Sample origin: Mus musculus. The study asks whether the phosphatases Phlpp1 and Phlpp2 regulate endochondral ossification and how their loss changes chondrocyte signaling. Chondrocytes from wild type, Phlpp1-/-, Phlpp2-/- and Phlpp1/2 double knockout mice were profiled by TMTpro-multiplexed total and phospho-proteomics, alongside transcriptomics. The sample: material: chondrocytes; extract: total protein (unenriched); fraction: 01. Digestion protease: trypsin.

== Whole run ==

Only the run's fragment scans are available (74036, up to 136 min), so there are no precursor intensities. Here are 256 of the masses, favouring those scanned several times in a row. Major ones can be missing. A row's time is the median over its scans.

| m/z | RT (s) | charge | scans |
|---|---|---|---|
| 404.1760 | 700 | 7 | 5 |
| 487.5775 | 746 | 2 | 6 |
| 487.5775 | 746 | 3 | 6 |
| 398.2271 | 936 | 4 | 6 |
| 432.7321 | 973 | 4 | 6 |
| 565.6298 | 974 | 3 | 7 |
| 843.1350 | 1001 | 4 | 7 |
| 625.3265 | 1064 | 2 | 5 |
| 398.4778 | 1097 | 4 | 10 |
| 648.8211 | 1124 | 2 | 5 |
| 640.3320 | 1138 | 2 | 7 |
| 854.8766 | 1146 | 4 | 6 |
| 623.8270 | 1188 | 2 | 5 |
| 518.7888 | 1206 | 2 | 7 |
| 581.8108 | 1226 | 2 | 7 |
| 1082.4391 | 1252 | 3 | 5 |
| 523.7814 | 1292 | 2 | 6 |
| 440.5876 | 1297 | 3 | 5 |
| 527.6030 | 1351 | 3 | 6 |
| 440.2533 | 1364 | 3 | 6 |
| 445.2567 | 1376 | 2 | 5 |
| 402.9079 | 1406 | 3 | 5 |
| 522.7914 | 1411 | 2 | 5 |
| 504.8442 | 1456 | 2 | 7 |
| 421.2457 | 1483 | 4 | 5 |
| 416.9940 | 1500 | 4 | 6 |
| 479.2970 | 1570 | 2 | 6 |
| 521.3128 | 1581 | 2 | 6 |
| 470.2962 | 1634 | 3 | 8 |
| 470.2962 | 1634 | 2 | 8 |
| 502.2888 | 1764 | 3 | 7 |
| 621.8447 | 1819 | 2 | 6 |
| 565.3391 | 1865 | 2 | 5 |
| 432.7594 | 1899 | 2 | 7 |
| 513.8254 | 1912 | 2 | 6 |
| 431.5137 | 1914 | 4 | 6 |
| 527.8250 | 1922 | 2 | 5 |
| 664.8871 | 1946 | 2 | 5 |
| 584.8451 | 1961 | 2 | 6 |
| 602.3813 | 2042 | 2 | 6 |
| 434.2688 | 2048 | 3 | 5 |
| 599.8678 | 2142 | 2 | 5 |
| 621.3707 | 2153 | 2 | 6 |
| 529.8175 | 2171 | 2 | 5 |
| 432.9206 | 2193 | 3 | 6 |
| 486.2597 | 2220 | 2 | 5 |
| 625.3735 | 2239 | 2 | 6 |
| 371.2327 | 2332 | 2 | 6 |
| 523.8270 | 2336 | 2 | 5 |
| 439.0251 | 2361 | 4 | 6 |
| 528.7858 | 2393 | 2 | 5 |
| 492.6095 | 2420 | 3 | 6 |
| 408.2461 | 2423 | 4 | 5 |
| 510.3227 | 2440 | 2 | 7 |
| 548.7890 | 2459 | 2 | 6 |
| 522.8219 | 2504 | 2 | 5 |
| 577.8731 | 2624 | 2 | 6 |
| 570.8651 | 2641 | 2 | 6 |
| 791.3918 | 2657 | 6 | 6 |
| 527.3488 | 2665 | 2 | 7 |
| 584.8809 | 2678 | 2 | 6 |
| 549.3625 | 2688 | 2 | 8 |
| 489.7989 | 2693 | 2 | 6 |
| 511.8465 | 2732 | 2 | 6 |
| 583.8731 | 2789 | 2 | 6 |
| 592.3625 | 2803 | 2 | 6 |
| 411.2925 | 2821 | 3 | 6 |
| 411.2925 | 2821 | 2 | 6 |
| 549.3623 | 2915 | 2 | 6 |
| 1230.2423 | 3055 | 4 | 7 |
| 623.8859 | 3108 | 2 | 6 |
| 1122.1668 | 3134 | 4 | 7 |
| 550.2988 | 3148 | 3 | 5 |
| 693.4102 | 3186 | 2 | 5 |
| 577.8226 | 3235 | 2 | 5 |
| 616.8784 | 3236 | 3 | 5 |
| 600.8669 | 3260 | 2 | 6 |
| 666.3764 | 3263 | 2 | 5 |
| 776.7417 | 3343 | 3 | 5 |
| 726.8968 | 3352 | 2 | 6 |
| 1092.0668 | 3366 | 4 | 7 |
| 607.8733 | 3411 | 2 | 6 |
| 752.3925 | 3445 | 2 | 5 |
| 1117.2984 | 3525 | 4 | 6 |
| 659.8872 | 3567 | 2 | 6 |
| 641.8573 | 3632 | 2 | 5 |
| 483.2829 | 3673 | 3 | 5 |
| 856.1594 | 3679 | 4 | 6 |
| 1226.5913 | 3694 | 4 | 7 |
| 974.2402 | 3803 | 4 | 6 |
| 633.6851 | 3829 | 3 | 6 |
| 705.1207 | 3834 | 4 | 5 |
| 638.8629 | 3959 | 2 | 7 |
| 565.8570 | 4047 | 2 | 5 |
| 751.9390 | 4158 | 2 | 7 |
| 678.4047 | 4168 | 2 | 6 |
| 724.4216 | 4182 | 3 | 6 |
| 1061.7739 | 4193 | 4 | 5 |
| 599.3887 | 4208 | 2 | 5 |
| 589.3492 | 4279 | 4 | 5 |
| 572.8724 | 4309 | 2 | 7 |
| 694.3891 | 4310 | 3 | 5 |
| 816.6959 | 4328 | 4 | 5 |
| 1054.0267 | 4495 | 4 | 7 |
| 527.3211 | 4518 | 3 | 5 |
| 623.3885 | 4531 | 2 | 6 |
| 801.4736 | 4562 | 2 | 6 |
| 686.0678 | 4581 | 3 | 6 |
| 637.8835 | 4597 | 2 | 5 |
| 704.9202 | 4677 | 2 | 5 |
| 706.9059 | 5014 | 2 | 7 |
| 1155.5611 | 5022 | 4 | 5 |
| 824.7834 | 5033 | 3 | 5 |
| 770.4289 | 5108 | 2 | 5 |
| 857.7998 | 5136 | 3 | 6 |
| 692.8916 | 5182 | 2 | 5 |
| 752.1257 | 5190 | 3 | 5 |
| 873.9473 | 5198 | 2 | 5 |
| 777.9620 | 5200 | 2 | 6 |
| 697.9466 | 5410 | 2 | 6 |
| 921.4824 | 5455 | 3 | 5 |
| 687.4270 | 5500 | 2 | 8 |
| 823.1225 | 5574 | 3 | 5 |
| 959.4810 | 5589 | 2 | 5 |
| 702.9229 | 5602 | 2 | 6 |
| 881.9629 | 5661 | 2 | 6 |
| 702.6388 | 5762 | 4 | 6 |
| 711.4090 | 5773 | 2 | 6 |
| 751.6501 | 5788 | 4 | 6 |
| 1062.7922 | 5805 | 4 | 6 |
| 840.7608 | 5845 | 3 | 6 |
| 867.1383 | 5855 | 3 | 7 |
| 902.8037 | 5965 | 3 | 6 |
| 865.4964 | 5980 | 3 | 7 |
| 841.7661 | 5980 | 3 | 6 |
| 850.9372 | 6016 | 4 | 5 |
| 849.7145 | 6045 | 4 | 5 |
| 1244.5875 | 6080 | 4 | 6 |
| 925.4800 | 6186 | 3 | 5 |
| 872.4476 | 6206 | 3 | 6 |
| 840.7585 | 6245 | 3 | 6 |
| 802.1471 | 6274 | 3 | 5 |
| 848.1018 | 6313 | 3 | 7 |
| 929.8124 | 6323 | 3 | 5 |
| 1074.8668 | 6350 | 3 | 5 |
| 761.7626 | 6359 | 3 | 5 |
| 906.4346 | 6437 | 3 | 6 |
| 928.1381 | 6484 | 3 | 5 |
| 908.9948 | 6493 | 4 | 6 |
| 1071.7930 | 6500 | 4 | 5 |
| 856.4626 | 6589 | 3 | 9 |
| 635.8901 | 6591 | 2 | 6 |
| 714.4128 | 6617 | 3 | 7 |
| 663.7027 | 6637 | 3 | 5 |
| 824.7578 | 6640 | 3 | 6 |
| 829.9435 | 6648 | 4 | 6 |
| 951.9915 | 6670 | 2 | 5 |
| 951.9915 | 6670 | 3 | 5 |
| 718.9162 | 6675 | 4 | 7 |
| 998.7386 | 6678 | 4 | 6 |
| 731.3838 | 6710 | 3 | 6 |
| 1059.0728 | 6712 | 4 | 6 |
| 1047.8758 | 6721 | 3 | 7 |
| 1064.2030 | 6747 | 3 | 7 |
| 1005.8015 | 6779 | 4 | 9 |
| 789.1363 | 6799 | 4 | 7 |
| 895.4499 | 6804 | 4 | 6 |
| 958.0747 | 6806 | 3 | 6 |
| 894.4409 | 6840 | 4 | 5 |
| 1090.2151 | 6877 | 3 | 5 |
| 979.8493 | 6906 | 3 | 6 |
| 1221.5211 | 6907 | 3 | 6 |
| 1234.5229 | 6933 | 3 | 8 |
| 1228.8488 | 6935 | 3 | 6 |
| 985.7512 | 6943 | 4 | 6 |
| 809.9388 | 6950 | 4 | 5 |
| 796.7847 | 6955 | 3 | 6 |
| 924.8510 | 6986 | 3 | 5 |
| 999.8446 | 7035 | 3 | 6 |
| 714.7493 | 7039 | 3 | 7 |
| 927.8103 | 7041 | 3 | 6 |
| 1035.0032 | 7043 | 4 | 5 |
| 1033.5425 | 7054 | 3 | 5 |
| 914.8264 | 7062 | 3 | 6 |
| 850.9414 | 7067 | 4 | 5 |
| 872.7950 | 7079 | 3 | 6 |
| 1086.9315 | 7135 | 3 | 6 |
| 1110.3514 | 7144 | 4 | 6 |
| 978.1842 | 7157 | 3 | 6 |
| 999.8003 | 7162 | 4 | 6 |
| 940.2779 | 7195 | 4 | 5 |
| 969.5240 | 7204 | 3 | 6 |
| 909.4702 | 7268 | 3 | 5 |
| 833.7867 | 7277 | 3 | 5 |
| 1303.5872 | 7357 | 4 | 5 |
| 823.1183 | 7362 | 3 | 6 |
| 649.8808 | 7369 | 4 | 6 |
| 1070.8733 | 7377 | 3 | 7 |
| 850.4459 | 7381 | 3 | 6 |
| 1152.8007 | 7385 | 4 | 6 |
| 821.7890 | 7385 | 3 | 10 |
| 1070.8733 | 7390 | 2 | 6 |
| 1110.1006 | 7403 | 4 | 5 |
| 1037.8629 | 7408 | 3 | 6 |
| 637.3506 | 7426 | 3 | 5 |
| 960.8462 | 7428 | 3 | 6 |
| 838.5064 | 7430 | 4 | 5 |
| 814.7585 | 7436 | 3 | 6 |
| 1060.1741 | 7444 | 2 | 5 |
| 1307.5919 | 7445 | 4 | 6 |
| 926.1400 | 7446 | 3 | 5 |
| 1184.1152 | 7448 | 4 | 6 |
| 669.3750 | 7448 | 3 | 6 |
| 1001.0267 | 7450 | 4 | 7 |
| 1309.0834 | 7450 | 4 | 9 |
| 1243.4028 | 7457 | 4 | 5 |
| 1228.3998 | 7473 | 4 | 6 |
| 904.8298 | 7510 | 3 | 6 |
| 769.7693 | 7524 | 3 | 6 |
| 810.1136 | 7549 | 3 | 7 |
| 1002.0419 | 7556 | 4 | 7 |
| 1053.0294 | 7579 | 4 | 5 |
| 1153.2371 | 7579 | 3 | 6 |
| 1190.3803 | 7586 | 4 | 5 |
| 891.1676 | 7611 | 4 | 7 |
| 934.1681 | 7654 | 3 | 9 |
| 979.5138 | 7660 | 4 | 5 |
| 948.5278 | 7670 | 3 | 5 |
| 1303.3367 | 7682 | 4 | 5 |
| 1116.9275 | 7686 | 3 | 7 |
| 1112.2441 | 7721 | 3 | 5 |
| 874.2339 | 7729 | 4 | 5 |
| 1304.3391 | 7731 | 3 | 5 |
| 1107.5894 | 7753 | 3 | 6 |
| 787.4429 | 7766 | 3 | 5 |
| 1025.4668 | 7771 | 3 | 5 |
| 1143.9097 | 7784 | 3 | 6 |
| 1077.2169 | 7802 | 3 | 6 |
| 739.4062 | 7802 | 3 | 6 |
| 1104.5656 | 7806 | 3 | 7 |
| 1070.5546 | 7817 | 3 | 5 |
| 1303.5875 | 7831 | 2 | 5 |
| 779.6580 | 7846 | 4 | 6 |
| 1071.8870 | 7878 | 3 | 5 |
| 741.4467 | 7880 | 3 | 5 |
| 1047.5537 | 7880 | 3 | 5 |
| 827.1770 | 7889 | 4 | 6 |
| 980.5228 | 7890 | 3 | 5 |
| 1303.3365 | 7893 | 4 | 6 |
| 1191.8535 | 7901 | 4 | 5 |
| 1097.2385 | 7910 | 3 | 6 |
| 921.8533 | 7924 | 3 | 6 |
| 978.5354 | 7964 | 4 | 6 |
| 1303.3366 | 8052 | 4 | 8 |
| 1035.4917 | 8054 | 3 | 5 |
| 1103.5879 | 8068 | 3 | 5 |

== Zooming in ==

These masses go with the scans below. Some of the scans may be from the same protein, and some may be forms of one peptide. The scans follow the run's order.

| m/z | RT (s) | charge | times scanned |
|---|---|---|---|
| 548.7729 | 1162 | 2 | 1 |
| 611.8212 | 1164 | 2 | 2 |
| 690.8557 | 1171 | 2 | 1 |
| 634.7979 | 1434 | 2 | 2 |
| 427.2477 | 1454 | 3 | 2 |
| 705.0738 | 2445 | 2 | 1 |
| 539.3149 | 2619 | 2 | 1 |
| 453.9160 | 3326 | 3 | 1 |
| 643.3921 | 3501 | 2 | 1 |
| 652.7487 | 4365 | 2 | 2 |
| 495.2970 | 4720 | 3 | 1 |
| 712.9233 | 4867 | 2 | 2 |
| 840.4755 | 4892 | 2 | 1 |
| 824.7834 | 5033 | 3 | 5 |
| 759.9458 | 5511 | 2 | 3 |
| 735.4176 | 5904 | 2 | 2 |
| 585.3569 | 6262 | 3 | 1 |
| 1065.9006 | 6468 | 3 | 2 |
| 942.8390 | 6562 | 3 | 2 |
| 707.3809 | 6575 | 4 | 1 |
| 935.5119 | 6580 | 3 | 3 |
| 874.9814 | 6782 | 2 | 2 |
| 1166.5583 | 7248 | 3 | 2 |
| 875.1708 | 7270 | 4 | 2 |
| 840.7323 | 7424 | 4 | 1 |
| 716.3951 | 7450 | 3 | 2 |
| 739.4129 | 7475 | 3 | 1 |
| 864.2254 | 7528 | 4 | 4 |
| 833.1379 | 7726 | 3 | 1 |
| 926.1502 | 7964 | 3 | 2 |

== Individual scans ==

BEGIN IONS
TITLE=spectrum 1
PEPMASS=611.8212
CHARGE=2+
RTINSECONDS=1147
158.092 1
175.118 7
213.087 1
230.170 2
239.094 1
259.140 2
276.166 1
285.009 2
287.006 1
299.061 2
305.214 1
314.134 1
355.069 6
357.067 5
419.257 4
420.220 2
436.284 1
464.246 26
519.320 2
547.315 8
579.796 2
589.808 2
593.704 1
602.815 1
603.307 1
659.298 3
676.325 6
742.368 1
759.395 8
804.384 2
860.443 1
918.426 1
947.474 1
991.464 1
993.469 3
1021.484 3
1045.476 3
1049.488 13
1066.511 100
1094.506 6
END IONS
Peptide call: [+304.2071]-NQPDTSTR (99%)
From: FAD-linked sulfhydryl oxidase ALR (Gfer, P56213)
Peaks accounted for: 175.12 = y1 +R | 276.17 = y2 +T | 464.25 = y4 +TS | 676.33 = y6 +PD | 804.38 = y7 +Q | 419.26 = b1 +[+304.2071]-N | 547.32 = b2 +Q | 759.40 = b4 +PD | 860.44 = b5 +T | 947.47 = b6 +S | 158.09 = y1-NH3 | 259.14 = y2-NH3 | 659.30 = y6-NH3 | 742.37 = b4-NH3 | 519.32 = a2 | 602.82 = prec-H2O++ | 603.31 = prec-NH3++ | 314.13 = internal PDT | 305.21 = intact tag

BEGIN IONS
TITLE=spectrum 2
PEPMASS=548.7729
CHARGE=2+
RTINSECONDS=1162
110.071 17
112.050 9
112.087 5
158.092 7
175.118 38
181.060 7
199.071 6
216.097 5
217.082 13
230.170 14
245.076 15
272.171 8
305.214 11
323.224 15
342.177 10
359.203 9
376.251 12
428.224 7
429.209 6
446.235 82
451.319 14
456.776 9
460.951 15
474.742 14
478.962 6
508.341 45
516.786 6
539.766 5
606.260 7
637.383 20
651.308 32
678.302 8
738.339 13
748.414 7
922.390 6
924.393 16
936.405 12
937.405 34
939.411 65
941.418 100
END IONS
Peptide call: [+304.2071]-AC[+57.0215]DSPSR (90%)
From: TBC1 domain family member 1 (Tbc1d1, Q60949)
Peaks accounted for: 175.12 = y1 +R | 359.20 = y3 +PS | 446.24 = y4 +S | 376.25 = b1 +[+304.2071]-A | 651.31 = b3 +C[+57.0215]D | 738.34 = b4 +S | 158.09 = y1-NH3 | 342.18 = y3-NH3 | 428.22 = y4-H2O | 429.21 = y4-NH3 | 539.77 = prec-H2O++ | 112.09 = imm. R-NH3 | 305.21 = intact tag

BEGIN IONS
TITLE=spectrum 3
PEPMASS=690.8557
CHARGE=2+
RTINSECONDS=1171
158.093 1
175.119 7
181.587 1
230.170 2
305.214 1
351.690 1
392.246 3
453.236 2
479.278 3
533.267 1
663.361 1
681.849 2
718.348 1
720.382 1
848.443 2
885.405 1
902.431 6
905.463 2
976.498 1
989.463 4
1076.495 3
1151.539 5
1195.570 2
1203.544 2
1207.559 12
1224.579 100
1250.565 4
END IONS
Peptide call: [+304.2071]-SSPSGQGATER (99%)
From: Zinc finger protein 507 (Znf507, Q6ZPY5)
Peaks accounted for: 175.12 = y1 +R | 533.27 = y5 | 718.35 = y7 +GQ | 902.43 = y9 +PS | 989.46 = y10 +S | 392.25 = b1 +[+304.2071]-S | 479.28 = b2 +S | 663.36 = b4 +PS | 720.38 = b5 +G | 848.44 = b6 +Q | 905.46 = b7 +G | 976.50 = b8 +A | 158.09 = y1-NH3 | 885.41 = y9-NH3 | 681.85 = prec-H2O++ | 305.21 = intact tag

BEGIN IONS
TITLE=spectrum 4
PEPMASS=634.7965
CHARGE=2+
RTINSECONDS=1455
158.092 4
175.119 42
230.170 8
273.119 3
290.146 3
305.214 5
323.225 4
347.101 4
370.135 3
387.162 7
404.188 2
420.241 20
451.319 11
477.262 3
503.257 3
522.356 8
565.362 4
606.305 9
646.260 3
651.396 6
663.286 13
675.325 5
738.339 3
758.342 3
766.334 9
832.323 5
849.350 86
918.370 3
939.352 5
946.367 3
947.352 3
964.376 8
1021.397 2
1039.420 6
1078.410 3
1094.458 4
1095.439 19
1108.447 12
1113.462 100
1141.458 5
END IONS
Peptide call: [+304.2071]-N[+0.9840]GEC[+57.0215]VNDR (99%)
From: Fibrillin-1 (Fbn1, Q61554)
Peaks accounted for: 175.12 = y1 +R | 290.15 = y2 +D | 404.19 = y3 +N | 503.26 = y4 +V | 663.29 = y5 +C[+57.0215] | 849.35 = y7 +GE | 420.24 = b1 +[+304.2071]-N[+0.9840] | 477.26 = b2 +G | 606.31 = b3 +E | 766.33 = b4 +C[+57.0215] | 158.09 = y1-NH3 | 273.12 = y2-NH3 | 387.16 = y3-NH3 | 646.26 = y5-NH3 | 832.32 = y7-NH3 | 738.34 = a4 | 347.10 = internal GEC[+57.0215] | 305.21 = intact tag

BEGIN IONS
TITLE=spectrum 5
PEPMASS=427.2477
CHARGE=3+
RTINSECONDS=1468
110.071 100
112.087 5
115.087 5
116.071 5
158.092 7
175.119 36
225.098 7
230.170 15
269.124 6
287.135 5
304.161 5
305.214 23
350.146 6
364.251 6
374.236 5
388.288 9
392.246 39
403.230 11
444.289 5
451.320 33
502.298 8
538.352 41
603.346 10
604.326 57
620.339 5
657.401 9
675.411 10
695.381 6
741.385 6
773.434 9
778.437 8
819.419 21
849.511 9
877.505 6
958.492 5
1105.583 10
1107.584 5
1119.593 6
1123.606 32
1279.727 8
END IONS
Peptide call: [+304.2071]-RSETVVER (99%)
From: Plexin-B2 (Plxnb2, B2RXS4)
Peaks accounted for: 175.12 = y1 +R | 304.16 = y2 +E | 403.23 = y3 +V | 502.30 = y4 +V | 603.35 = y5 +T | 819.42 = y7 +SE | 778.44 = b4 | 877.51 = b5 +V | 158.09 = y1-NH3 | 287.14 = y2-NH3 | 849.51 = a5 | 1279.73 = prec | 112.09 = imm. R-NH3 | 305.21 = intact tag

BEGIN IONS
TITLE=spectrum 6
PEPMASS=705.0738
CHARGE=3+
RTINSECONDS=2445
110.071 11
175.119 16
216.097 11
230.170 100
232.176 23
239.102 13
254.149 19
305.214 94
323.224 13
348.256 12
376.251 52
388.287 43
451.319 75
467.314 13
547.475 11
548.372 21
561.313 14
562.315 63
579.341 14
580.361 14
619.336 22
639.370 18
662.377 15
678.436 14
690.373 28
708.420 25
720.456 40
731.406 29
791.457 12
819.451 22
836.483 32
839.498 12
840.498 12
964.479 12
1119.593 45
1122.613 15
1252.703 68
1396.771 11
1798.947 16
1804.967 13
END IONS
Peptide call: [+304.2071]-AADK[+304.2071]PADQGAEK[+304.2071] (99%)
From: CCR4-NOT transcription complex subunit 10 (Cnot10, Q8BH15)
Peaks accounted for: 451.32 = y1 +K[+304.2071] | 580.36 = y2 +E | 708.42 = y4 +GA | 836.48 = y5 +Q | 1119.59 = y8 +PAD | 376.25 = b1 +[+304.2071]-A | 562.32 = b3 +AD | 639.37 = b7++ | 819.45 = y5-NH3 | 348.26 = a1 | 305.21 = intact tag

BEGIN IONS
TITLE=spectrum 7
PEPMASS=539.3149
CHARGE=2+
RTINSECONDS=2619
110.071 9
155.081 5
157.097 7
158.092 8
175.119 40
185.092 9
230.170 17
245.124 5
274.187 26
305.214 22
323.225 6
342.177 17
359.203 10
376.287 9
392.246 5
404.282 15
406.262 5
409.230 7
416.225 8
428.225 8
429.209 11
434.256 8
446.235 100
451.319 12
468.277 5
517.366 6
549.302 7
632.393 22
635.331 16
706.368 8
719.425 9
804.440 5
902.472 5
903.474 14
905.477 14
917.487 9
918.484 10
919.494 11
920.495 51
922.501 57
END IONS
Peptide call: [+304.2071]-VLDSPSR (75%); alternatively other (25%)
From: Dystrobrevin beta (Dtnb, O70585), if the peptide is right
Peaks accounted for: 175.12 = y1 +R | 359.20 = y3 +PS | 446.24 = y4 +S | 404.28 = b1 +[+304.2071]-V | 517.37 = b2 +L | 632.39 = b3 +D | 719.43 = b4 +S | 158.09 = y1-NH3 | 245.12 = y2-NH3 | 342.18 = y3-NH3 | 428.23 = y4-H2O | 429.21 = y4-NH3 | 376.29 = a1 | 157.10 = internal SP-CO | 185.09 = internal SP | 305.21 = intact tag

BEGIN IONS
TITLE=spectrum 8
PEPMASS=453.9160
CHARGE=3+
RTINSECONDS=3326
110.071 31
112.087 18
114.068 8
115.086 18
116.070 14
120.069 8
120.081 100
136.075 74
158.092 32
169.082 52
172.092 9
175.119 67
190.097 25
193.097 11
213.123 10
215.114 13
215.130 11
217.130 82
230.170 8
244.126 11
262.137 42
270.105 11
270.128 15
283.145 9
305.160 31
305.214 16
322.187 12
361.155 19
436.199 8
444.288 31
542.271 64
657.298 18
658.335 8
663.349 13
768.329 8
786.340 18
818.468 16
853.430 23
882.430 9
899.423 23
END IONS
Peptide call: [+304.2071]-RLEDGYFR (99%)
From: Alpha-1,3-mannosyl-glycoprotein 4-beta-N-acetylglucosaminyltransferase A (Mgat4a, Q812G0)
Peaks accounted for: 175.12 = y1 +R | 322.19 = y2 +F | 542.27 = y4 +GY | 657.30 = y5 +D | 786.34 = y6 +E | 899.42 = y7 +L | 818.47 = b4 | 158.09 = y1-NH3 | 305.16 = y2-NH3 | 768.33 = y6-H2O | 112.09 = imm. R-NH3 | 120.08 = imm. F | 136.08 = imm. Y | 305.21 = intact tag

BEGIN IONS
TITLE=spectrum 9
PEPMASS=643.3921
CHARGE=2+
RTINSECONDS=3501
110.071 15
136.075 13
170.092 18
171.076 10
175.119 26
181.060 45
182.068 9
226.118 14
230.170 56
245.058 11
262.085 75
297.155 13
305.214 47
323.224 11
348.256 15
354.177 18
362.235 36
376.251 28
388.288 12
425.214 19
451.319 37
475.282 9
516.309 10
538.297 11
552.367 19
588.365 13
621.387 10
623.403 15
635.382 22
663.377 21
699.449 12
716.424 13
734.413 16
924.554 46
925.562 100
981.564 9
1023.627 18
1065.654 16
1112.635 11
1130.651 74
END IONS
Peptide call: [+304.2071]-GPGFATK[+304.2071] (99%)
From: Fibrillin-1 (Fbn1, Q61554)
Peaks accounted for: 451.32 = y1 +K[+304.2071] | 552.37 = y2 +T | 623.40 = y3 +A | 924.55 = y6 +PGF | 362.24 = b1 +[+304.2071]-G | 516.31 = b3 +PG | 663.38 = b4 +F | 734.41 = b5 +A | 635.38 = a4 | 305.21 = intact tag

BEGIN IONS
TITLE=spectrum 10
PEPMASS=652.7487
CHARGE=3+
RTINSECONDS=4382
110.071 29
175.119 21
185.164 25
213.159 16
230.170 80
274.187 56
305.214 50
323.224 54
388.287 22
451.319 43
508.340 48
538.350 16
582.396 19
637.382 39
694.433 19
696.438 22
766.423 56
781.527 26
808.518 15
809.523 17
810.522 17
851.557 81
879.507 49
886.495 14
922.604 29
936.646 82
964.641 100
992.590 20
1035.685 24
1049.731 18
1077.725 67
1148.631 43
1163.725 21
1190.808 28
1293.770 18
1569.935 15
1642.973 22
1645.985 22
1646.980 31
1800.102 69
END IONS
Peptide call: [+304.2071]-K[+304.2071]NIILEEGK[+304.2071] (99%)
From: Cofilin-1 (Cfl1, P18760)
Peaks accounted for: 451.32 = y1 +K[+304.2071] | 508.34 = y2 +G | 637.38 = y3 +E | 766.42 = y4 +E | 879.51 = y5 +L | 992.59 = y6 +I | 851.56 = b2 +[+304.2071]-K[+304.2071]N | 964.64 = b3 +I | 1077.73 = b4 +I | 1190.81 = b5 +L | 936.65 = a3 | 1049.73 = a4 | 305.21 = intact tag

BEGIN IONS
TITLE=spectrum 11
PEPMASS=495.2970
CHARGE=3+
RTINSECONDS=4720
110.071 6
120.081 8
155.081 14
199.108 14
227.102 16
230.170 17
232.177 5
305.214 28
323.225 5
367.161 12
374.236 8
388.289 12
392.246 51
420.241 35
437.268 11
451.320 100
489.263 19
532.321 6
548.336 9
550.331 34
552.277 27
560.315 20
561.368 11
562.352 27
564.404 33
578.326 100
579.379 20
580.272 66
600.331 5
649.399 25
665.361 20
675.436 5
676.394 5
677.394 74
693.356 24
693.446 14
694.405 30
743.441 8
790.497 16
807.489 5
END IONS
Peptide call: [+304.2071]-SWVIDQK[+304.2071] (99%)
From: Obg-like ATPase 1 (Ola1, Q9CZ30)
Peaks accounted for: 451.32 = y1 +K[+304.2071] | 579.38 = y2 +Q | 694.41 = y3 +D | 807.49 = y4 +I | 392.25 = b1 +[+304.2071]-S | 578.33 = b2 +W | 677.39 = b3 +V | 561.37 = y2-H2O | 562.35 = y2-NH3 | 676.39 = y3-H2O | 560.32 = b2-H2O | 550.33 = a2 | 649.40 = a3 | 305.21 = intact tag

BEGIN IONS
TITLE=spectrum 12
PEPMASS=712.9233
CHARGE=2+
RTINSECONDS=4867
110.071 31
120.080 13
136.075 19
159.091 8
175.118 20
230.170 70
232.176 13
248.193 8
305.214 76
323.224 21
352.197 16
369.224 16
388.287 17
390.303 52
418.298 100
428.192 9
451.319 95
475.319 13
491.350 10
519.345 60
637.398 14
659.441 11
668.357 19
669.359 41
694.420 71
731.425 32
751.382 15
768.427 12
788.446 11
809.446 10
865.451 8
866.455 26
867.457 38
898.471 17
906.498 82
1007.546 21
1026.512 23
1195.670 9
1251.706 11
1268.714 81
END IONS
Peptide call: [+304.2071]-LTPN[+0.9840]GWK[+304.2071] (99%)
From: 2,4-dienoyl-CoA reductase [(3E)-enoyl-CoA-producing], mitochondrial (Decr1, Q9CQ62)
Peaks accounted for: 451.32 = y1 +K[+304.2071] | 637.40 = y2 +W | 694.42 = y3 +G | 809.45 = y4 +N[+0.9840] | 906.50 = y5 +P | 1007.55 = y6 +T | 418.30 = b1 +[+304.2071]-L | 519.35 = b2 +T | 731.43 = b4 +PN[+0.9840] | 788.45 = b5 +G | 390.30 = a1 | 491.35 = a2 | 159.09 = imm. W | 305.21 = intact tag

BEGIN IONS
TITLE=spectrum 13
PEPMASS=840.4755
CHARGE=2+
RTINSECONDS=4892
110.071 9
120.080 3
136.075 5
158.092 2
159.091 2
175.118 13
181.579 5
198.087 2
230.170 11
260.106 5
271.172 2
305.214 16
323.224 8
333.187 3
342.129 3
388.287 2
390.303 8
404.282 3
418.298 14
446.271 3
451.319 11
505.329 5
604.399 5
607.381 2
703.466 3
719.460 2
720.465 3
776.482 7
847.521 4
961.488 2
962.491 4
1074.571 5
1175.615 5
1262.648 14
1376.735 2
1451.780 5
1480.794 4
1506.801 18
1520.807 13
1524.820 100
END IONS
Peptide call: [+304.2071]-LSTLGAQC[+57.0215]VIASR (99%)
From: 2,4-dienoyl-CoA reductase [(3E)-enoyl-CoA-producing], mitochondrial (Decr1, Q9CQ62)
Peaks accounted for: 175.12 = y1 +R | 333.19 = y3 +AS | 446.27 = y4 +I | 961.49 = y9 | 1074.57 = y10 +L | 1175.62 = y11 +T | 1262.65 = y12 +S | 418.30 = b1 +[+304.2071]-L | 505.33 = b2 +S | 719.46 = b4 +TL | 776.48 = b5 +G | 847.52 = b6 +A | 158.09 = y1-NH3 | 390.30 = a1 | 305.21 = intact tag

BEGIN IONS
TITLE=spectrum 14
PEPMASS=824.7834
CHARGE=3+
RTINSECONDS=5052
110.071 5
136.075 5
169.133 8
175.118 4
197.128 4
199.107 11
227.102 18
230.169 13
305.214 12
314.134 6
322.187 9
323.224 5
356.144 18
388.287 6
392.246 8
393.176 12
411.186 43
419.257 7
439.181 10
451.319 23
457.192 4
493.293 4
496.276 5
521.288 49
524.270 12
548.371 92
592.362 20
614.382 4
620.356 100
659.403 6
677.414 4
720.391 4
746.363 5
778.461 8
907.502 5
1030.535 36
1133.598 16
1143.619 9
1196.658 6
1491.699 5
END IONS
Peptide call: [+304.2071]-SEVPPTDIPVPEETEPK[+304.2071] (99%)
From: Glucosidase 2 subunit beta (Prkcsh, O08795)
Peaks accounted for: 451.32 = y1 +K[+304.2071] | 548.37 = y2 +P | 677.41 = y3 +E | 778.46 = y4 +T | 907.50 = y5 +E | 1133.60 = y7 +PE | 392.25 = b1 +[+304.2071]-S | 521.29 = b2 +E | 620.36 = b3 +V | 1030.54 = b7 | 1143.62 = b8 +I | 659.40 = y3-H2O | 493.29 = a2 | 592.36 = a3 | 169.13 = internal VP-CO | 197.13 = internal VP | 199.11 = internal PT | 227.10 = internal PE | 314.13 = internal PTD | 356.14 = internal PEE | 411.19 = internal PPTD | 457.19 = internal PEET | 524.27 = internal PPTDI | 305.21 = intact tag

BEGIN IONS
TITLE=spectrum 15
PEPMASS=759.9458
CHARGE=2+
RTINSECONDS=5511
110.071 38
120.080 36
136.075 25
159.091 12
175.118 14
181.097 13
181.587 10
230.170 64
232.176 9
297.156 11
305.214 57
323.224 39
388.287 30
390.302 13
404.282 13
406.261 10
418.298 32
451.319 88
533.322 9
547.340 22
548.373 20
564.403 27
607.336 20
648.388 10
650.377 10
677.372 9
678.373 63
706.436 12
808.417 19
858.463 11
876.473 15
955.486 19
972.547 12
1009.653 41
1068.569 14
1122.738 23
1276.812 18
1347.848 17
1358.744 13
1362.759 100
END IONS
Peptide call: [+304.2071]-LETC[+57.0215]FLK[+304.2071] (99%)
From: Fibrillin-1 (Fbn1, Q61554)
Peaks accounted for: 451.32 = y1 +K[+304.2071] | 564.40 = y2 +L | 972.55 = y5 +TC[+57.0215]F | 418.30 = b1 +[+304.2071]-L | 547.34 = b2 +E | 648.39 = b3 +T | 808.42 = b4 +C[+57.0215] | 955.49 = b5 +F | 1068.57 = b6 +L | 390.30 = a1 | 120.08 = imm. F | 305.21 = intact tag

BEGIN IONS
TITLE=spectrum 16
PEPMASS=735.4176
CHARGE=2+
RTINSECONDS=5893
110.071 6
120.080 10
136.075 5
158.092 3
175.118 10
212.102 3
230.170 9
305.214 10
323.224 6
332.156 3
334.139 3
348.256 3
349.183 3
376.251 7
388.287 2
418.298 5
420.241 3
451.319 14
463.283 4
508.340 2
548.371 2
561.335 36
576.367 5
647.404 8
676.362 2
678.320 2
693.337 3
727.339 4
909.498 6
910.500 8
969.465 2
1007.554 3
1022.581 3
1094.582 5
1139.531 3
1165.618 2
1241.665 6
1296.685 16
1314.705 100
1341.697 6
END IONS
Peptide call: [+304.2071]-ASLAFDLVSSR (99%)
From: Transmembrane anterior posterior transformation protein 1 (Tapt1, Q4VBD2)
Peaks accounted for: 175.12 = y1 +R | 349.18 = y3 +SS | 561.34 = y5 +LV | 676.36 = y6 +D | 1007.55 = y9 +LAF | 1094.58 = y10 +S | 376.25 = b1 +[+304.2071]-A | 463.28 = b2 +S | 576.37 = b3 +L | 647.40 = b4 +A | 909.50 = b6 +FD | 1022.58 = b7 +L | 158.09 = y1-NH3 | 332.16 = y3-NH3 | 348.26 = a1 | 548.37 = a3 | 334.14 = internal AFD | 120.08 = imm. F | 305.21 = intact tag

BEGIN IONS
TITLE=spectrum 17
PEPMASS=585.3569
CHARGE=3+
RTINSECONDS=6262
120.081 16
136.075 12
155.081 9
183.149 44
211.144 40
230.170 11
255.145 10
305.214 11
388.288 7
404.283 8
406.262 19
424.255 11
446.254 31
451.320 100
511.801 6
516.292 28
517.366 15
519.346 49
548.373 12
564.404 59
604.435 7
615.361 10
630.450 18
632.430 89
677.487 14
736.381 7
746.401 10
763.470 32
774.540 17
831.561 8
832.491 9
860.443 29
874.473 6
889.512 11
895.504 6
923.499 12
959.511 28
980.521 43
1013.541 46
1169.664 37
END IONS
Peptide call: [+304.2071]-TILMC[+57.0215]GPLIK[+304.2071] (99%)
From: Proline-, glutamic acid- and leucine-rich protein 1 (Pelp1, Q9DBD5)
Peaks accounted for: 451.32 = y1 +K[+304.2071] | 564.40 = y2 +I | 677.49 = y3 +L | 774.54 = y4 +P | 831.56 = y5 +G | 406.26 = b1 +[+304.2071]-T | 519.35 = b2 +I | 632.43 = b3 +L | 763.47 = b4 +M | 923.50 = b5 +C[+57.0215] | 980.52 = b6 +G | 604.44 = a3 | 895.50 = a5 | 155.08 = internal GP | 183.15 = internal PL-CO | 211.14 = internal PL | 305.21 = intact tag

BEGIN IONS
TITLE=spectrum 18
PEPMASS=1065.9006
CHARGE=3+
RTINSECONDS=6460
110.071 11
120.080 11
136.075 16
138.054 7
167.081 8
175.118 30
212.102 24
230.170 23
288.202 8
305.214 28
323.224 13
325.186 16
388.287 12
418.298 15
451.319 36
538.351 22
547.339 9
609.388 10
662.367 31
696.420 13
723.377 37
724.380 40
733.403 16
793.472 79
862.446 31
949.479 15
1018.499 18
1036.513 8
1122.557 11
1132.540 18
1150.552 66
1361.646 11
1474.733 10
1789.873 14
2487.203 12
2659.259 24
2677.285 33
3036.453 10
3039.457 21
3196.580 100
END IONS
Peptide call: [+304.2071]-LEDAESSNPNLQSLLSTDALPSASK[+304.2071] (99%)
From: Histone chaperone ASF1A (Asf1a, Q9CQE6)
Peaks accounted for: 451.32 = y1 +K[+304.2071] | 538.35 = y2 +S | 609.39 = y3 +A | 696.42 = y4 +S | 793.47 = y5 +P | 418.30 = b1 +[+304.2071]-L | 547.34 = b2 +E | 662.37 = b3 +D | 733.40 = b4 +A | 862.45 = b5 +E | 949.48 = b6 +S | 1036.51 = b7 +S | 1150.55 = b8 +N | 1361.65 = b10 +PN | 1474.73 = b11 +L | 1018.50 = b7-H2O | 1132.54 = b8-H2O | 1122.56 = a8 | 212.10 = internal NP | 325.19 = internal PNL | 305.21 = intact tag

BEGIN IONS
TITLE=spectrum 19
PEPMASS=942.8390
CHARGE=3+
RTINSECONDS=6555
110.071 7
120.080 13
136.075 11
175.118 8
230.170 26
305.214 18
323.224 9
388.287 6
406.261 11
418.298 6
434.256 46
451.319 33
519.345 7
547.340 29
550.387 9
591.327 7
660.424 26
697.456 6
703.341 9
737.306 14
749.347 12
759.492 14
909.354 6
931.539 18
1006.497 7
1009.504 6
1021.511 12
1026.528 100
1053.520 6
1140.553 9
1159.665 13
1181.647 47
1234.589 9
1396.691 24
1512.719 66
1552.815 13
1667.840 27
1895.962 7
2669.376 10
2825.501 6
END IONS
Peptide call: [+304.2071]-EILVGDVGQTVDDPYTTFVK[+304.2071] + a sodium ion in place of a proton (+21.982 Da) (site open) (40%); alternatively other (60%)
From: Cofilin-1 (Cfl1, P18760), if the peptide is right
Peaks accounted for: 451.32 = y1 +K[+304.2071] | 550.39 = y2 +V | 697.46 = y3 +F | 1159.67 = y7 | 1895.96 = y14 | 434.26 = b1 +[+304.2071]-E | 547.34 = b2 +I | 660.42 = b3 +L | 759.49 = b4 +V | 931.54 = b6 +GD | 1667.84 = b13 | 406.26 = a1 | 519.35 = a2 | 120.08 = imm. F | 136.08 = imm. Y | 305.21 = intact tag

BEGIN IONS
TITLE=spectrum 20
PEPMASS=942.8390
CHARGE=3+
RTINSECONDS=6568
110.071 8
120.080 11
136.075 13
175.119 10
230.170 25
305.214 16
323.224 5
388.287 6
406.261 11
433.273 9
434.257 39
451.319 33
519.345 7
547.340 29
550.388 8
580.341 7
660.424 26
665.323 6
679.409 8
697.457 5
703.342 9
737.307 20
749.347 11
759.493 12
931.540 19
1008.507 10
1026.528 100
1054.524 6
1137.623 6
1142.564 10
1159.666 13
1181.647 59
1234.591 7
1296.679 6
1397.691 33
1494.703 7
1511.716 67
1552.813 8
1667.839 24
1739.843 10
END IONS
Peptide call: [+304.2071]-EILVGDVGQTVDDPYTTFVK[+304.2071] + a sodium ion in place of a proton (+21.982 Da) (site open) (90%)
From: Cofilin-1 (Cfl1, P18760)
Peaks accounted for: 451.32 = y1 +K[+304.2071] | 550.39 = y2 +V | 697.46 = y3 +F | 1159.67 = y7 | 580.34 = y7++ | 434.26 = b1 +[+304.2071]-E | 547.34 = b2 +I | 660.42 = b3 +L | 759.49 = b4 +V | 931.54 = b6 +GD | 1552.81 = b12 | 1667.84 = b13 +D | 406.26 = a1 | 519.35 = a2 | 120.08 = imm. F | 136.08 = imm. Y | 305.21 = intact tag

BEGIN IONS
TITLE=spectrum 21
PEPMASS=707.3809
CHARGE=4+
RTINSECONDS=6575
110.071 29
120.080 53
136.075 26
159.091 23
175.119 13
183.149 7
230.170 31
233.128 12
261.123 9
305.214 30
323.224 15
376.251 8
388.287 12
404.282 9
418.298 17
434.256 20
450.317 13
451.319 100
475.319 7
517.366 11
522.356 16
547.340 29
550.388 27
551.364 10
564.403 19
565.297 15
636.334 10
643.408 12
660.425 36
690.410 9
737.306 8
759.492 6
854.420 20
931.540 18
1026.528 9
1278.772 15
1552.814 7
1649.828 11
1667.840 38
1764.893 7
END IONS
The same neutral mass as scan 20, in a different charge state and at about the same time. Shared peaks include scan 20's b2, b3, b4, b6, b12, b13, y1 and y2.
Peptide call: [+304.2071]-EILVGDVGQTVDDPYTTFVK[+304.2071] and a sodium ion in place of a proton (+21.982 Da), position not fixed by the fragments (90%)
From: Cofilin-1 (Cfl1, P18760)
Peaks accounted for: 451.32 = y1 +K[+304.2071] | 550.39 = y2 +V | 434.26 = b1 +[+304.2071]-E | 547.34 = b2 +I | 660.43 = b3 +L | 759.49 = b4 +V | 931.54 = b6 +GD | 1552.81 = b12 | 1667.84 = b13 +D | 1764.89 = b14 +P | 1649.83 = b13-H2O | 233.13 = internal PY-CO | 261.12 = internal PY | 120.08 = imm. F | 136.08 = imm. Y | 305.21 = intact tag

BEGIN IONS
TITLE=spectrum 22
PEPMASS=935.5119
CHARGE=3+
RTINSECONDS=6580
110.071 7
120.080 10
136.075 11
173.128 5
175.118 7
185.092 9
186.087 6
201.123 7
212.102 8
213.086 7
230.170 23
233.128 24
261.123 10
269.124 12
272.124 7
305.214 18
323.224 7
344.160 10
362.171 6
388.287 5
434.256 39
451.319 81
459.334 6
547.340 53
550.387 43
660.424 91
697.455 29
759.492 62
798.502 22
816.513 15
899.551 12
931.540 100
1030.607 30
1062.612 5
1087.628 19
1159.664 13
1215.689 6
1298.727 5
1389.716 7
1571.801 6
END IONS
Compared with scan 21, the neutral mass is about 21.98 Da lighter. Recurring here: scan 21's b1, b2, b3, b4, b6, y1 and y2.
Peptide call: [+304.2071]-EILVGDVGQTVDDPYTTFVK[+304.2071] (99%)
From: Cofilin-1 (Cfl1, P18760)
Peaks accounted for: 451.32 = y1 +K[+304.2071] | 550.39 = y2 +V | 697.46 = y3 +F | 798.50 = y4 +T | 899.55 = y5 +T | 1062.61 = y6 +Y | 1159.66 = y7 +P | 1389.72 = y9 +DD | 434.26 = b1 +[+304.2071]-E | 547.34 = b2 +I | 660.42 = b3 +L | 759.49 = b4 +V | 816.51 = b5 +G | 931.54 = b6 +D | 1030.61 = b7 +V | 1087.63 = b8 +G | 1215.69 = b9 +Q | 1298.73 = b10-H2O | 173.13 = internal TV-CO | 185.09 = internal DP-CO | 186.09 = internal GQ | 201.12 = internal TV | 213.09 = internal DP | 233.13 = internal PY-CO | 261.12 = internal PY | 272.12 = internal VGD | 344.16 = internal PYT-H2O | 362.17 = internal PYT | 120.08 = imm. F | 136.08 = imm. Y | 305.21 = intact tag

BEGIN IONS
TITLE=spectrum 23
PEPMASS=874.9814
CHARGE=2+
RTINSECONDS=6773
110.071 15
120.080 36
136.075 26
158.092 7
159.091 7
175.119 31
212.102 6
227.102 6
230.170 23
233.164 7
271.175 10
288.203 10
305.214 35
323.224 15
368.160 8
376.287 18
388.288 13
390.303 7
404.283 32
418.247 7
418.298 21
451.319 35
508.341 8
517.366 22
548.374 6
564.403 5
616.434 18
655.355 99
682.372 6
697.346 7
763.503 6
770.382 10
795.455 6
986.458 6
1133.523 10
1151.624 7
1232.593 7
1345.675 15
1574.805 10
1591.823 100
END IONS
Peptide call: [+304.2071]-VLVFSEDGYFLR (99%)
From: NHL repeat-containing protein 3 (Nhlrc3, Q8CCH2)
Peaks accounted for: 175.12 = y1 +R | 288.20 = y2 +L | 655.36 = y5 +GYF | 770.38 = y6 +D | 986.46 = y8 +SE | 1133.52 = y9 +F | 1232.59 = y10 +V | 1345.68 = y11 +L | 404.28 = b1 +[+304.2071]-V | 517.37 = b2 +L | 616.43 = b3 +V | 763.50 = b4 +F | 1151.62 = b8 | 158.09 = y1-NH3 | 271.18 = y2-NH3 | 418.25 = y3-NH3 | 376.29 = a1 | 368.16 = internal GYF | 120.08 = imm. F | 136.08 = imm. Y | 305.21 = intact tag

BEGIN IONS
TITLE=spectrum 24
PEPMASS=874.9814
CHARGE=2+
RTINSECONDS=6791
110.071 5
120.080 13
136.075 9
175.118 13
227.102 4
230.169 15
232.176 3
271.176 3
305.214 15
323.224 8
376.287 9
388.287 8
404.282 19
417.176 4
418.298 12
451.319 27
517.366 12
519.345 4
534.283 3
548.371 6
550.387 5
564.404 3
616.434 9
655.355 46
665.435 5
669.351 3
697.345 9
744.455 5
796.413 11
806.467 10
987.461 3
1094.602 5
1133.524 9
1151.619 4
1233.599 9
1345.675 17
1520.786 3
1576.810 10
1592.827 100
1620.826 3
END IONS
The same precursor as scan 23 and at about the same time. The peaks in common include that scan's b1, b2, b3, b8, y1, y5, y9 and y11.
Peptide call: [+304.2071]-VLVFSEDGYFLR (99%)
From: NHL repeat-containing protein 3 (Nhlrc3, Q8CCH2)
Peaks accounted for: 175.12 = y1 +R | 655.36 = y5 | 1133.52 = y9 | 1345.68 = y11 +LV | 404.28 = b1 +[+304.2071]-V | 517.37 = b2 +L | 616.43 = b3 +V | 1094.60 = b7 | 1151.62 = b8 +G | 271.18 = y2-NH3 | 376.29 = a1 | 120.08 = imm. F | 136.08 = imm. Y | 305.21 = intact tag

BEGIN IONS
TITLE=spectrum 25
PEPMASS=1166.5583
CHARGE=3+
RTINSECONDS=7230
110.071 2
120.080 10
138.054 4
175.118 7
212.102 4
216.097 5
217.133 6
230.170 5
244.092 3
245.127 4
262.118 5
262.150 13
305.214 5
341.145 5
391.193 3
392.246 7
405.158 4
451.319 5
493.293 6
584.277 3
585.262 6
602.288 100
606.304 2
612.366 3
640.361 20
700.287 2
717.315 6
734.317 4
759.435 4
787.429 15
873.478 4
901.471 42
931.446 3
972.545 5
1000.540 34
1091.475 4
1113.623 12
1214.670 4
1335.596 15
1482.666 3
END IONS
Peptide call: [+304.2071]-STFFNVLTNSQASAENFPFC[+57.0215]TIDPNESR (99%)
From: Obg-like ATPase 1 (Ola1, Q9CZ30)
Peaks accounted for: 175.12 = y1 +R | 262.15 = y2 +S | 391.19 = y3 +E | 602.29 = y5 +PN | 717.32 = y6 +D | 931.45 = y8 +TI | 1091.48 = y9 +C[+57.0215] | 1335.60 = y11 +PF | 1482.67 = y12 +F | 392.25 = b1 +[+304.2071]-S | 493.29 = b2 +T | 640.36 = b3 +F | 787.43 = b4 +F | 901.47 = b5 +N | 1000.54 = b6 +V | 1113.62 = b7 +L | 1214.67 = b8 +T | 245.13 = y2-NH3 | 584.28 = y5-H2O | 585.26 = y5-NH3 | 700.29 = y6-NH3 | 612.37 = a3 | 759.44 = a4 | 873.48 = a5 | 972.55 = a6 | 212.10 = internal PN | 216.10 = internal TN | 244.09 = internal EN | 262.12 = internal FN | 341.15 = internal PNE | 405.16 = internal PFC[+57.0215] | 734.32 = internal PFC[+57.0215]TID | 120.08 = imm. F | 305.21 = intact tag

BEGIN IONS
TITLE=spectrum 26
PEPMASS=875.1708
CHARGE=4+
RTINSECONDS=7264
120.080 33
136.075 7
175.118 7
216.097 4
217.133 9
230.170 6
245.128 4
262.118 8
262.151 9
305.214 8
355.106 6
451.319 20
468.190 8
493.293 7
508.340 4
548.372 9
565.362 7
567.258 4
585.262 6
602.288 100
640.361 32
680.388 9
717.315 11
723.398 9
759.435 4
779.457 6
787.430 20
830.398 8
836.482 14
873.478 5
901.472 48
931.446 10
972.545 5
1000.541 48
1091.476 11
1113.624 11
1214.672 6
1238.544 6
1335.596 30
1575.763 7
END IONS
The same neutral mass as scan 25, in a different charge state. Shared peaks include scan 25's b8, y1, y2, y5, y6, y8, y9 and y11.
Peptide call: [+304.2071]-STFFNVLTNSQASAENFPFC[+57.0215]TIDPNESR (99%)
From: Obg-like ATPase 1 (Ola1, Q9CZ30)
Peaks accounted for: 175.12 = y1 +R | 262.15 = y2 +S | 602.29 = y5 +PNE | 717.32 = y6 +D | 830.40 = y7 +I | 931.45 = y8 +T | 1091.48 = y9 +C[+57.0215] | 1238.54 = y10 +F | 1335.60 = y11 +P | 493.29 = b2 +[+304.2071]-ST | 640.36 = b3 +F | 787.43 = b4 +F | 901.47 = b5 +N | 1000.54 = b6 +V | 1113.62 = b7 +L | 1214.67 = b8 +T | 585.26 = y5-NH3 | 759.44 = a4 | 873.48 = a5 | 972.55 = a6 | 216.10 = internal TN | 217.13 = internal FP-CO | 245.13 = internal FP | 262.12 = internal FN | 120.08 = imm. F | 305.21 = intact tag

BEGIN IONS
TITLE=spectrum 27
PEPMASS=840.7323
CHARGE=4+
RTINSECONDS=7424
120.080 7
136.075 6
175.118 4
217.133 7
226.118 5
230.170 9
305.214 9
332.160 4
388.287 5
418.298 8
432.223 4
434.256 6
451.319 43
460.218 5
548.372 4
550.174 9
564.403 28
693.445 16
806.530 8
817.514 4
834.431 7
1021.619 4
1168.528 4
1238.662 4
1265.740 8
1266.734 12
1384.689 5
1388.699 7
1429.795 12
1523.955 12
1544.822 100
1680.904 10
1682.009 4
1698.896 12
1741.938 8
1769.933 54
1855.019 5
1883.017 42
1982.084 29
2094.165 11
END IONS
Peptide call: [+304.2071]-EWVDK[+304.2071]YDPGALVIPFSGALELK[+304.2071] (99%)
From: Obg-like ATPase 1 (Ola1, Q9CZ30)
Peaks accounted for: 451.32 = y1 +K[+304.2071] | 564.40 = y2 +L | 693.45 = y3 +E | 806.53 = y4 +L | 1021.62 = y7 +SGA | 1265.74 = y9 +PF | 2094.17 = y17 | 434.26 = b1 +[+304.2071]-E | 834.43 = b4 +WVD | 1266.73 = b5 +K[+304.2071] | 1429.80 = b6 +Y | 1544.82 = b7 +D | 1698.90 = b9 +PG | 1769.93 = b10 +A | 1883.02 = b11 +L | 1982.08 = b12 +V | 1741.94 = a10 | 1855.02 = a11 | 226.12 = internal PGA | 332.16 = internal PFS | 460.22 = internal PFSGA | 120.08 = imm. F | 136.08 = imm. Y | 305.21 = intact tag

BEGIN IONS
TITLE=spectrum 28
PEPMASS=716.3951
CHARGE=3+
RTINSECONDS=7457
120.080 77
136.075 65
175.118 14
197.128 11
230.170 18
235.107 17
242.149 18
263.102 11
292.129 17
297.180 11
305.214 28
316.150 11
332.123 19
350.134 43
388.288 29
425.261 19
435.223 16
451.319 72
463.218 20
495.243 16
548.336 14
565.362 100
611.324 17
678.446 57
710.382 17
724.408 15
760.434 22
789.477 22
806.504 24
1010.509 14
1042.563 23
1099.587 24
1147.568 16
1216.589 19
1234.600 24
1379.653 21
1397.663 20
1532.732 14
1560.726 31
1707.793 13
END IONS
Peptide call: FSDLIQLVDFYQLNK[+304.2071] (99%)
From: Growth factor receptor-bound protein 10 (Grb10, Q60760)
Peaks accounted for: 451.32 = y1 +K[+304.2071] | 565.36 = y2 +N | 678.45 = y3 +L | 806.50 = y4 +Q | 235.11 = b2 +FS | 350.13 = b3 +D | 463.22 = b4 +L | 548.34 = y2-NH3 | 789.48 = y4-NH3 | 332.12 = b3-H2O | 435.22 = a4 | 242.15 = internal IQ | 263.10 = internal DF | 292.13 = internal YQ | 316.15 = internal SDL | 120.08 = imm. F | 136.08 = imm. Y | 305.21 = intact tag

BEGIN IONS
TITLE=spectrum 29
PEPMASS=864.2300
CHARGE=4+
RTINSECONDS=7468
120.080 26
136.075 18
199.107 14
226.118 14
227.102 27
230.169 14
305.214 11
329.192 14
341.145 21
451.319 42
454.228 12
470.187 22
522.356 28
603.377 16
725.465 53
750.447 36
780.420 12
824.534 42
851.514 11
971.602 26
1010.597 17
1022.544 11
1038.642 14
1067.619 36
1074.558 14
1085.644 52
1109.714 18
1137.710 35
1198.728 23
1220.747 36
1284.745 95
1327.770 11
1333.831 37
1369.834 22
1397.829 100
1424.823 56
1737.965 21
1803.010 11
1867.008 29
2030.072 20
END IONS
Peptide call: [+304.2071]-VSDK[+304.2071]VM[+15.9949]IPQDEYPEINFVGLLIGPR (99%)
From: Splicing factor 1 (Sf1, Q64213)
Peaks accounted for: 329.19 = y3 +GPR | 725.47 = y7 | 824.53 = y8 +V | 971.60 = y9 +F | 1085.64 = y10 +N | 1198.73 = y11 +I | 1327.77 = y12 +E | 1424.82 = y13 +P | 1038.64 = b4 | 1137.71 = b5 +V | 1284.75 = b6 +M[+15.9949] | 1397.83 = b7 +I | 1737.97 = b10 +PQD | 1867.01 = b11 +E | 2030.07 = b12 +Y | 1220.75 = b6-CH4SO | 1333.83 = b7-CH4SO | 1803.01 = b11-CH4SO | 1109.71 = a5 | 1369.83 = a7 | 199.11 = internal PE-CO | 226.12 = internal PQ | 227.10 = internal PE | 341.15 = internal PQD | 454.23 = internal IPQD | 470.19 = internal PQDE | 120.08 = imm. F | 136.08 = imm. Y | 305.21 = intact tag
Further peaks fit a co-eluting peptide: [+304.2071]-AVGAFLFGVSASQSLTDIAK[+304.2071] (3+, m/z 864.16): 451.32 = y1 | 522.36 = y2 | 603.38 = b4 | 750.45 = b5 | 851.51 = y5 | 1010.60 = b7 | 1067.62 = b8

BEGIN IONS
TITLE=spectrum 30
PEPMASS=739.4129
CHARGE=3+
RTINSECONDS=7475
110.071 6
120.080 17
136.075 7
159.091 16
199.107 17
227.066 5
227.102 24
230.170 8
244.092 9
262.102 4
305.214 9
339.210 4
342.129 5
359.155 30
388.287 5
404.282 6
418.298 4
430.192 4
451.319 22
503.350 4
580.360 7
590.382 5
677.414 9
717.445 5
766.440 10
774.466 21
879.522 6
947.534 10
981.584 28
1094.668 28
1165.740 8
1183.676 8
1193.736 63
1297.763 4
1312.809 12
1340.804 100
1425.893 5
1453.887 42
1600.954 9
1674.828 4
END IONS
Peptide call: [+304.2071]-K[+304.2071]EDLVFIFWAPEN (99%)
From: Cofilin-1 (Cfl1, P18760)
Peaks accounted for: 262.10 = y2 +EN | 359.16 = y3 +P | 430.19 = y4 +A | 981.58 = b3 +[+304.2071]-K[+304.2071]ED | 1094.67 = b4 +L | 1193.74 = b5 +V | 1340.80 = b6 +F | 1453.89 = b7 +I | 1600.95 = b8 +F | 244.09 = y2-H2O | 342.13 = y3-NH3 | 1165.74 = a5 | 1312.81 = a6 | 1425.89 = a7 | 199.11 = internal PE-CO | 227.10 = internal PE | 120.08 = imm. F | 159.09 = imm. W | 305.21 = intact tag

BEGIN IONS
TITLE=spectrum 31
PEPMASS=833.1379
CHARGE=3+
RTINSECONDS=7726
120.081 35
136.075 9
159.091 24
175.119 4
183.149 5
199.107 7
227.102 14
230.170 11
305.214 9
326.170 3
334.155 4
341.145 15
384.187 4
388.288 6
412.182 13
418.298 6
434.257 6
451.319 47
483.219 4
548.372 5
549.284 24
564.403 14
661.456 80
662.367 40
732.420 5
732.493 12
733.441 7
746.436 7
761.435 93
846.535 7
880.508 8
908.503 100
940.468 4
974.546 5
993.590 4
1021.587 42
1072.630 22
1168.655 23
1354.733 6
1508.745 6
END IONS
Peptide call: [+304.2071]-EDLVFIFWAPENAPLK[+304.2071] (99%)
From: Cofilin-1 (Cfl1, P18760)
Peaks accounted for: 451.32 = y1 +K[+304.2071] | 564.40 = y2 +L | 661.46 = y3 +P | 732.49 = y4 +A | 846.54 = y5 +N | 1072.63 = y7 +PE | 434.26 = b1 +[+304.2071]-E | 549.28 = b2 +D | 662.37 = b3 +L | 761.44 = b4 +V | 908.50 = b5 +F | 1021.59 = b6 +I | 1168.66 = b7 +F | 1354.73 = b8 +W | 733.44 = a4 | 880.51 = a5 | 993.59 = a6 | 199.11 = internal PE-CO | 227.10 = internal PE | 334.16 = internal FW | 341.15 = internal PEN | 412.18 = internal APEN | 120.08 = imm. F | 159.09 = imm. W | 305.21 = intact tag

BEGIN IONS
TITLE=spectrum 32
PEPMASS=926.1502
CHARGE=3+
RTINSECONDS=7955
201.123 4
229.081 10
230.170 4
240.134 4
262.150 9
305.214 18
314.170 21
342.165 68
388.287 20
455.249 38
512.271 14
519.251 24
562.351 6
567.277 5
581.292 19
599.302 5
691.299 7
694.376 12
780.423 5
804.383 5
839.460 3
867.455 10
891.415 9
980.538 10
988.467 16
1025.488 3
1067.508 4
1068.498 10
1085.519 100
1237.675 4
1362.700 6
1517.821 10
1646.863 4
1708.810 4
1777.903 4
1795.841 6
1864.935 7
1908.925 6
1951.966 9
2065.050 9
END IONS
Peptide call: [+42.0106]-ADLLGSILSSMEK[+304.2071]PPSLGDQESR (99%)
From: Sperm-associated antigen 7 (Spag7, Q7TNE3)
Peaks accounted for: 262.15 = y2 +SR | 519.25 = y4 +QE | 691.30 = y6 +GD | 804.38 = y7 +L | 891.42 = y8 +S | 988.47 = y9 +P | 1085.52 = y10 +P | 1517.82 = y11 +K[+304.2071] | 1646.86 = y12 +E | 1777.90 = y13 +M | 1864.94 = y14 +S | 1951.97 = y15 +S | 2065.05 = y16 +L | 229.08 = b2 +[+42.0106]-AD | 342.17 = b3 +L | 455.25 = b4 +L | 512.27 = b5 +G | 599.30 = b6 +S | 1067.51 = y10-H2O | 1068.50 = y10-NH3 | 581.29 = b6-H2O | 694.38 = b7-H2O | 314.17 = a3 | 201.12 = internal SI | 562.35 = internal EK[+304.2071] | 567.28 = internal PPSLGD | 780.42 = internal SMEK[+304.2071] | 305.21 = intact tag

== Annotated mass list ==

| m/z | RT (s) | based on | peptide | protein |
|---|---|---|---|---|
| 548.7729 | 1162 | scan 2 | [+304.2071]-AC[+57.0215]DSPSR | Tbc1d1 |
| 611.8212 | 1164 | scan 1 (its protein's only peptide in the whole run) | [+304.2071]-NQPDTSTR | Gfer (rests on one peptide) |
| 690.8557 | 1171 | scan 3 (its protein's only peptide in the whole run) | [+304.2071]-SSPSGQGATER | Znf507 (rests on one peptide) |
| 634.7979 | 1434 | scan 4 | [+304.2071]-N[+0.9840]GEC[+57.0215]VNDR | Fbn1 |
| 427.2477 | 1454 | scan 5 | [+304.2071]-RSETVVER | Plxnb2 |
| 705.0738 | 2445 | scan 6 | [+304.2071]-AADK[+304.2071]PADQGAEK[+304.2071] | Cnot10 |
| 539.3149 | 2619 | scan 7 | [+304.2071]-VLDSPSR (uncertain) | Dtnb, if the peptide is right |
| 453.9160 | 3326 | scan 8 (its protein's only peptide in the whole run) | [+304.2071]-RLEDGYFR | Mgat4a (rests on one peptide) |
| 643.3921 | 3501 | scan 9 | [+304.2071]-GPGFATK[+304.2071] | Fbn1 |
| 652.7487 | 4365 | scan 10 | [+304.2071]-K[+304.2071]NIILEEGK[+304.2071] | Cfl1 |
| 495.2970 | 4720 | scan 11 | [+304.2071]-SWVIDQK[+304.2071] | Ola1 |
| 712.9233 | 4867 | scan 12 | [+304.2071]-LTPN[+0.9840]GWK[+304.2071] | Decr1 |
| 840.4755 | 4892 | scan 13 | [+304.2071]-LSTLGAQC[+57.0215]VIASR | Decr1 |
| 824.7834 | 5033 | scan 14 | [+304.2071]-SEVPPTDIPVPEETEPK[+304.2071] | Prkcsh |
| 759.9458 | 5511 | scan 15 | [+304.2071]-LETC[+57.0215]FLK[+304.2071] | Fbn1 |
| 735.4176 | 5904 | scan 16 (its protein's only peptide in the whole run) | [+304.2071]-ASLAFDLVSSR | Tapt1 (rests on one peptide) |
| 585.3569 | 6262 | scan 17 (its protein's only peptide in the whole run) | [+304.2071]-TILMC[+57.0215]GPLIK[+304.2071] | Pelp1 (rests on one peptide) |
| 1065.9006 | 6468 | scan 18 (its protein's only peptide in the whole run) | [+304.2071]-LEDAESSNPNLQSLLSTDALPSASK[+304.2071] | Asf1a (rests on one peptide) |
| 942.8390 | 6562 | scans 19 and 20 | [+304.2071]-EILVGDVGQTVDDPYTTFVK[+304.2071] with a sodium ion in place of a proton (+21.982 Da) (unlocalised) | Cfl1 |
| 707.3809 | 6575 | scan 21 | [+304.2071]-EILVGDVGQTVDDPYTTFVK[+304.2071] plus a sodium ion in place of a proton (+21.982 Da), site not determined | Cfl1 |
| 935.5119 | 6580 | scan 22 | [+304.2071]-EILVGDVGQTVDDPYTTFVK[+304.2071] | Cfl1 |
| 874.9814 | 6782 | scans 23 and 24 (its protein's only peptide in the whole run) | [+304.2071]-VLVFSEDGYFLR | Nhlrc3 (rests on one peptide) |
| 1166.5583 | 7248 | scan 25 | [+304.2071]-STFFNVLTNSQASAENFPFC[+57.0215]TIDPNESR | Ola1 |
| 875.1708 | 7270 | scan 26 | [+304.2071]-STFFNVLTNSQASAENFPFC[+57.0215]TIDPNESR | Ola1 |
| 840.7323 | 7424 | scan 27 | [+304.2071]-EWVDK[+304.2071]YDPGALVIPFSGALELK[+304.2071] | Ola1 |
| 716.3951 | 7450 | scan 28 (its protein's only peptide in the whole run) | FSDLIQLVDFYQLNK[+304.2071] | Grb10 (rests on one peptide) |
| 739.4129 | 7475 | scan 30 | [+304.2071]-K[+304.2071]EDLVFIFWAPEN | Cfl1 |
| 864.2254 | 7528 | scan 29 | [+304.2071]-VSDK[+304.2071]VM[+15.9949]IPQDEYPEINFVGLLIGPR | Sf1 |
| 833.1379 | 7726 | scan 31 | [+304.2071]-EDLVFIFWAPENAPLK[+304.2071] | Cfl1 |
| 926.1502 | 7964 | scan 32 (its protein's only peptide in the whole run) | [+42.0106]-ADLLGSILSSMEK[+304.2071]PPSLGDQESR | Spag7 (rests on one peptide) |

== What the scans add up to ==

- Scans 4, 9 and 15: 3 peptides of Fibrillin-1 (Fbn1, Q61554). These scans cover residues 957-963, 1013-1019 and 2417-2424 of its 2873 residues.
- Scans 10, 20, 21, 22, 30 and 31: 4 peptides of Cofilin-1 (Cfl1, P18760). These scans cover residues 45-73 and 96-112 of its 166 residues. Scan 19 may belong here too.
- Scans 11, 25, 26 and 27: 3 peptides of Obg-like ATPase 1 (Ola1, Q9CZ30). These scans cover residues 36-63, 191-197 and 249-270 of its 396 residues.
- Scans 12 and 13: 2 peptides of 2,4-dienoyl-CoA reductase [(3E)-enoyl-CoA-producing], mitochondrial (Decr1, Q9CQ62). These scans cover residues 79-91 and 156-162 of its 335 residues.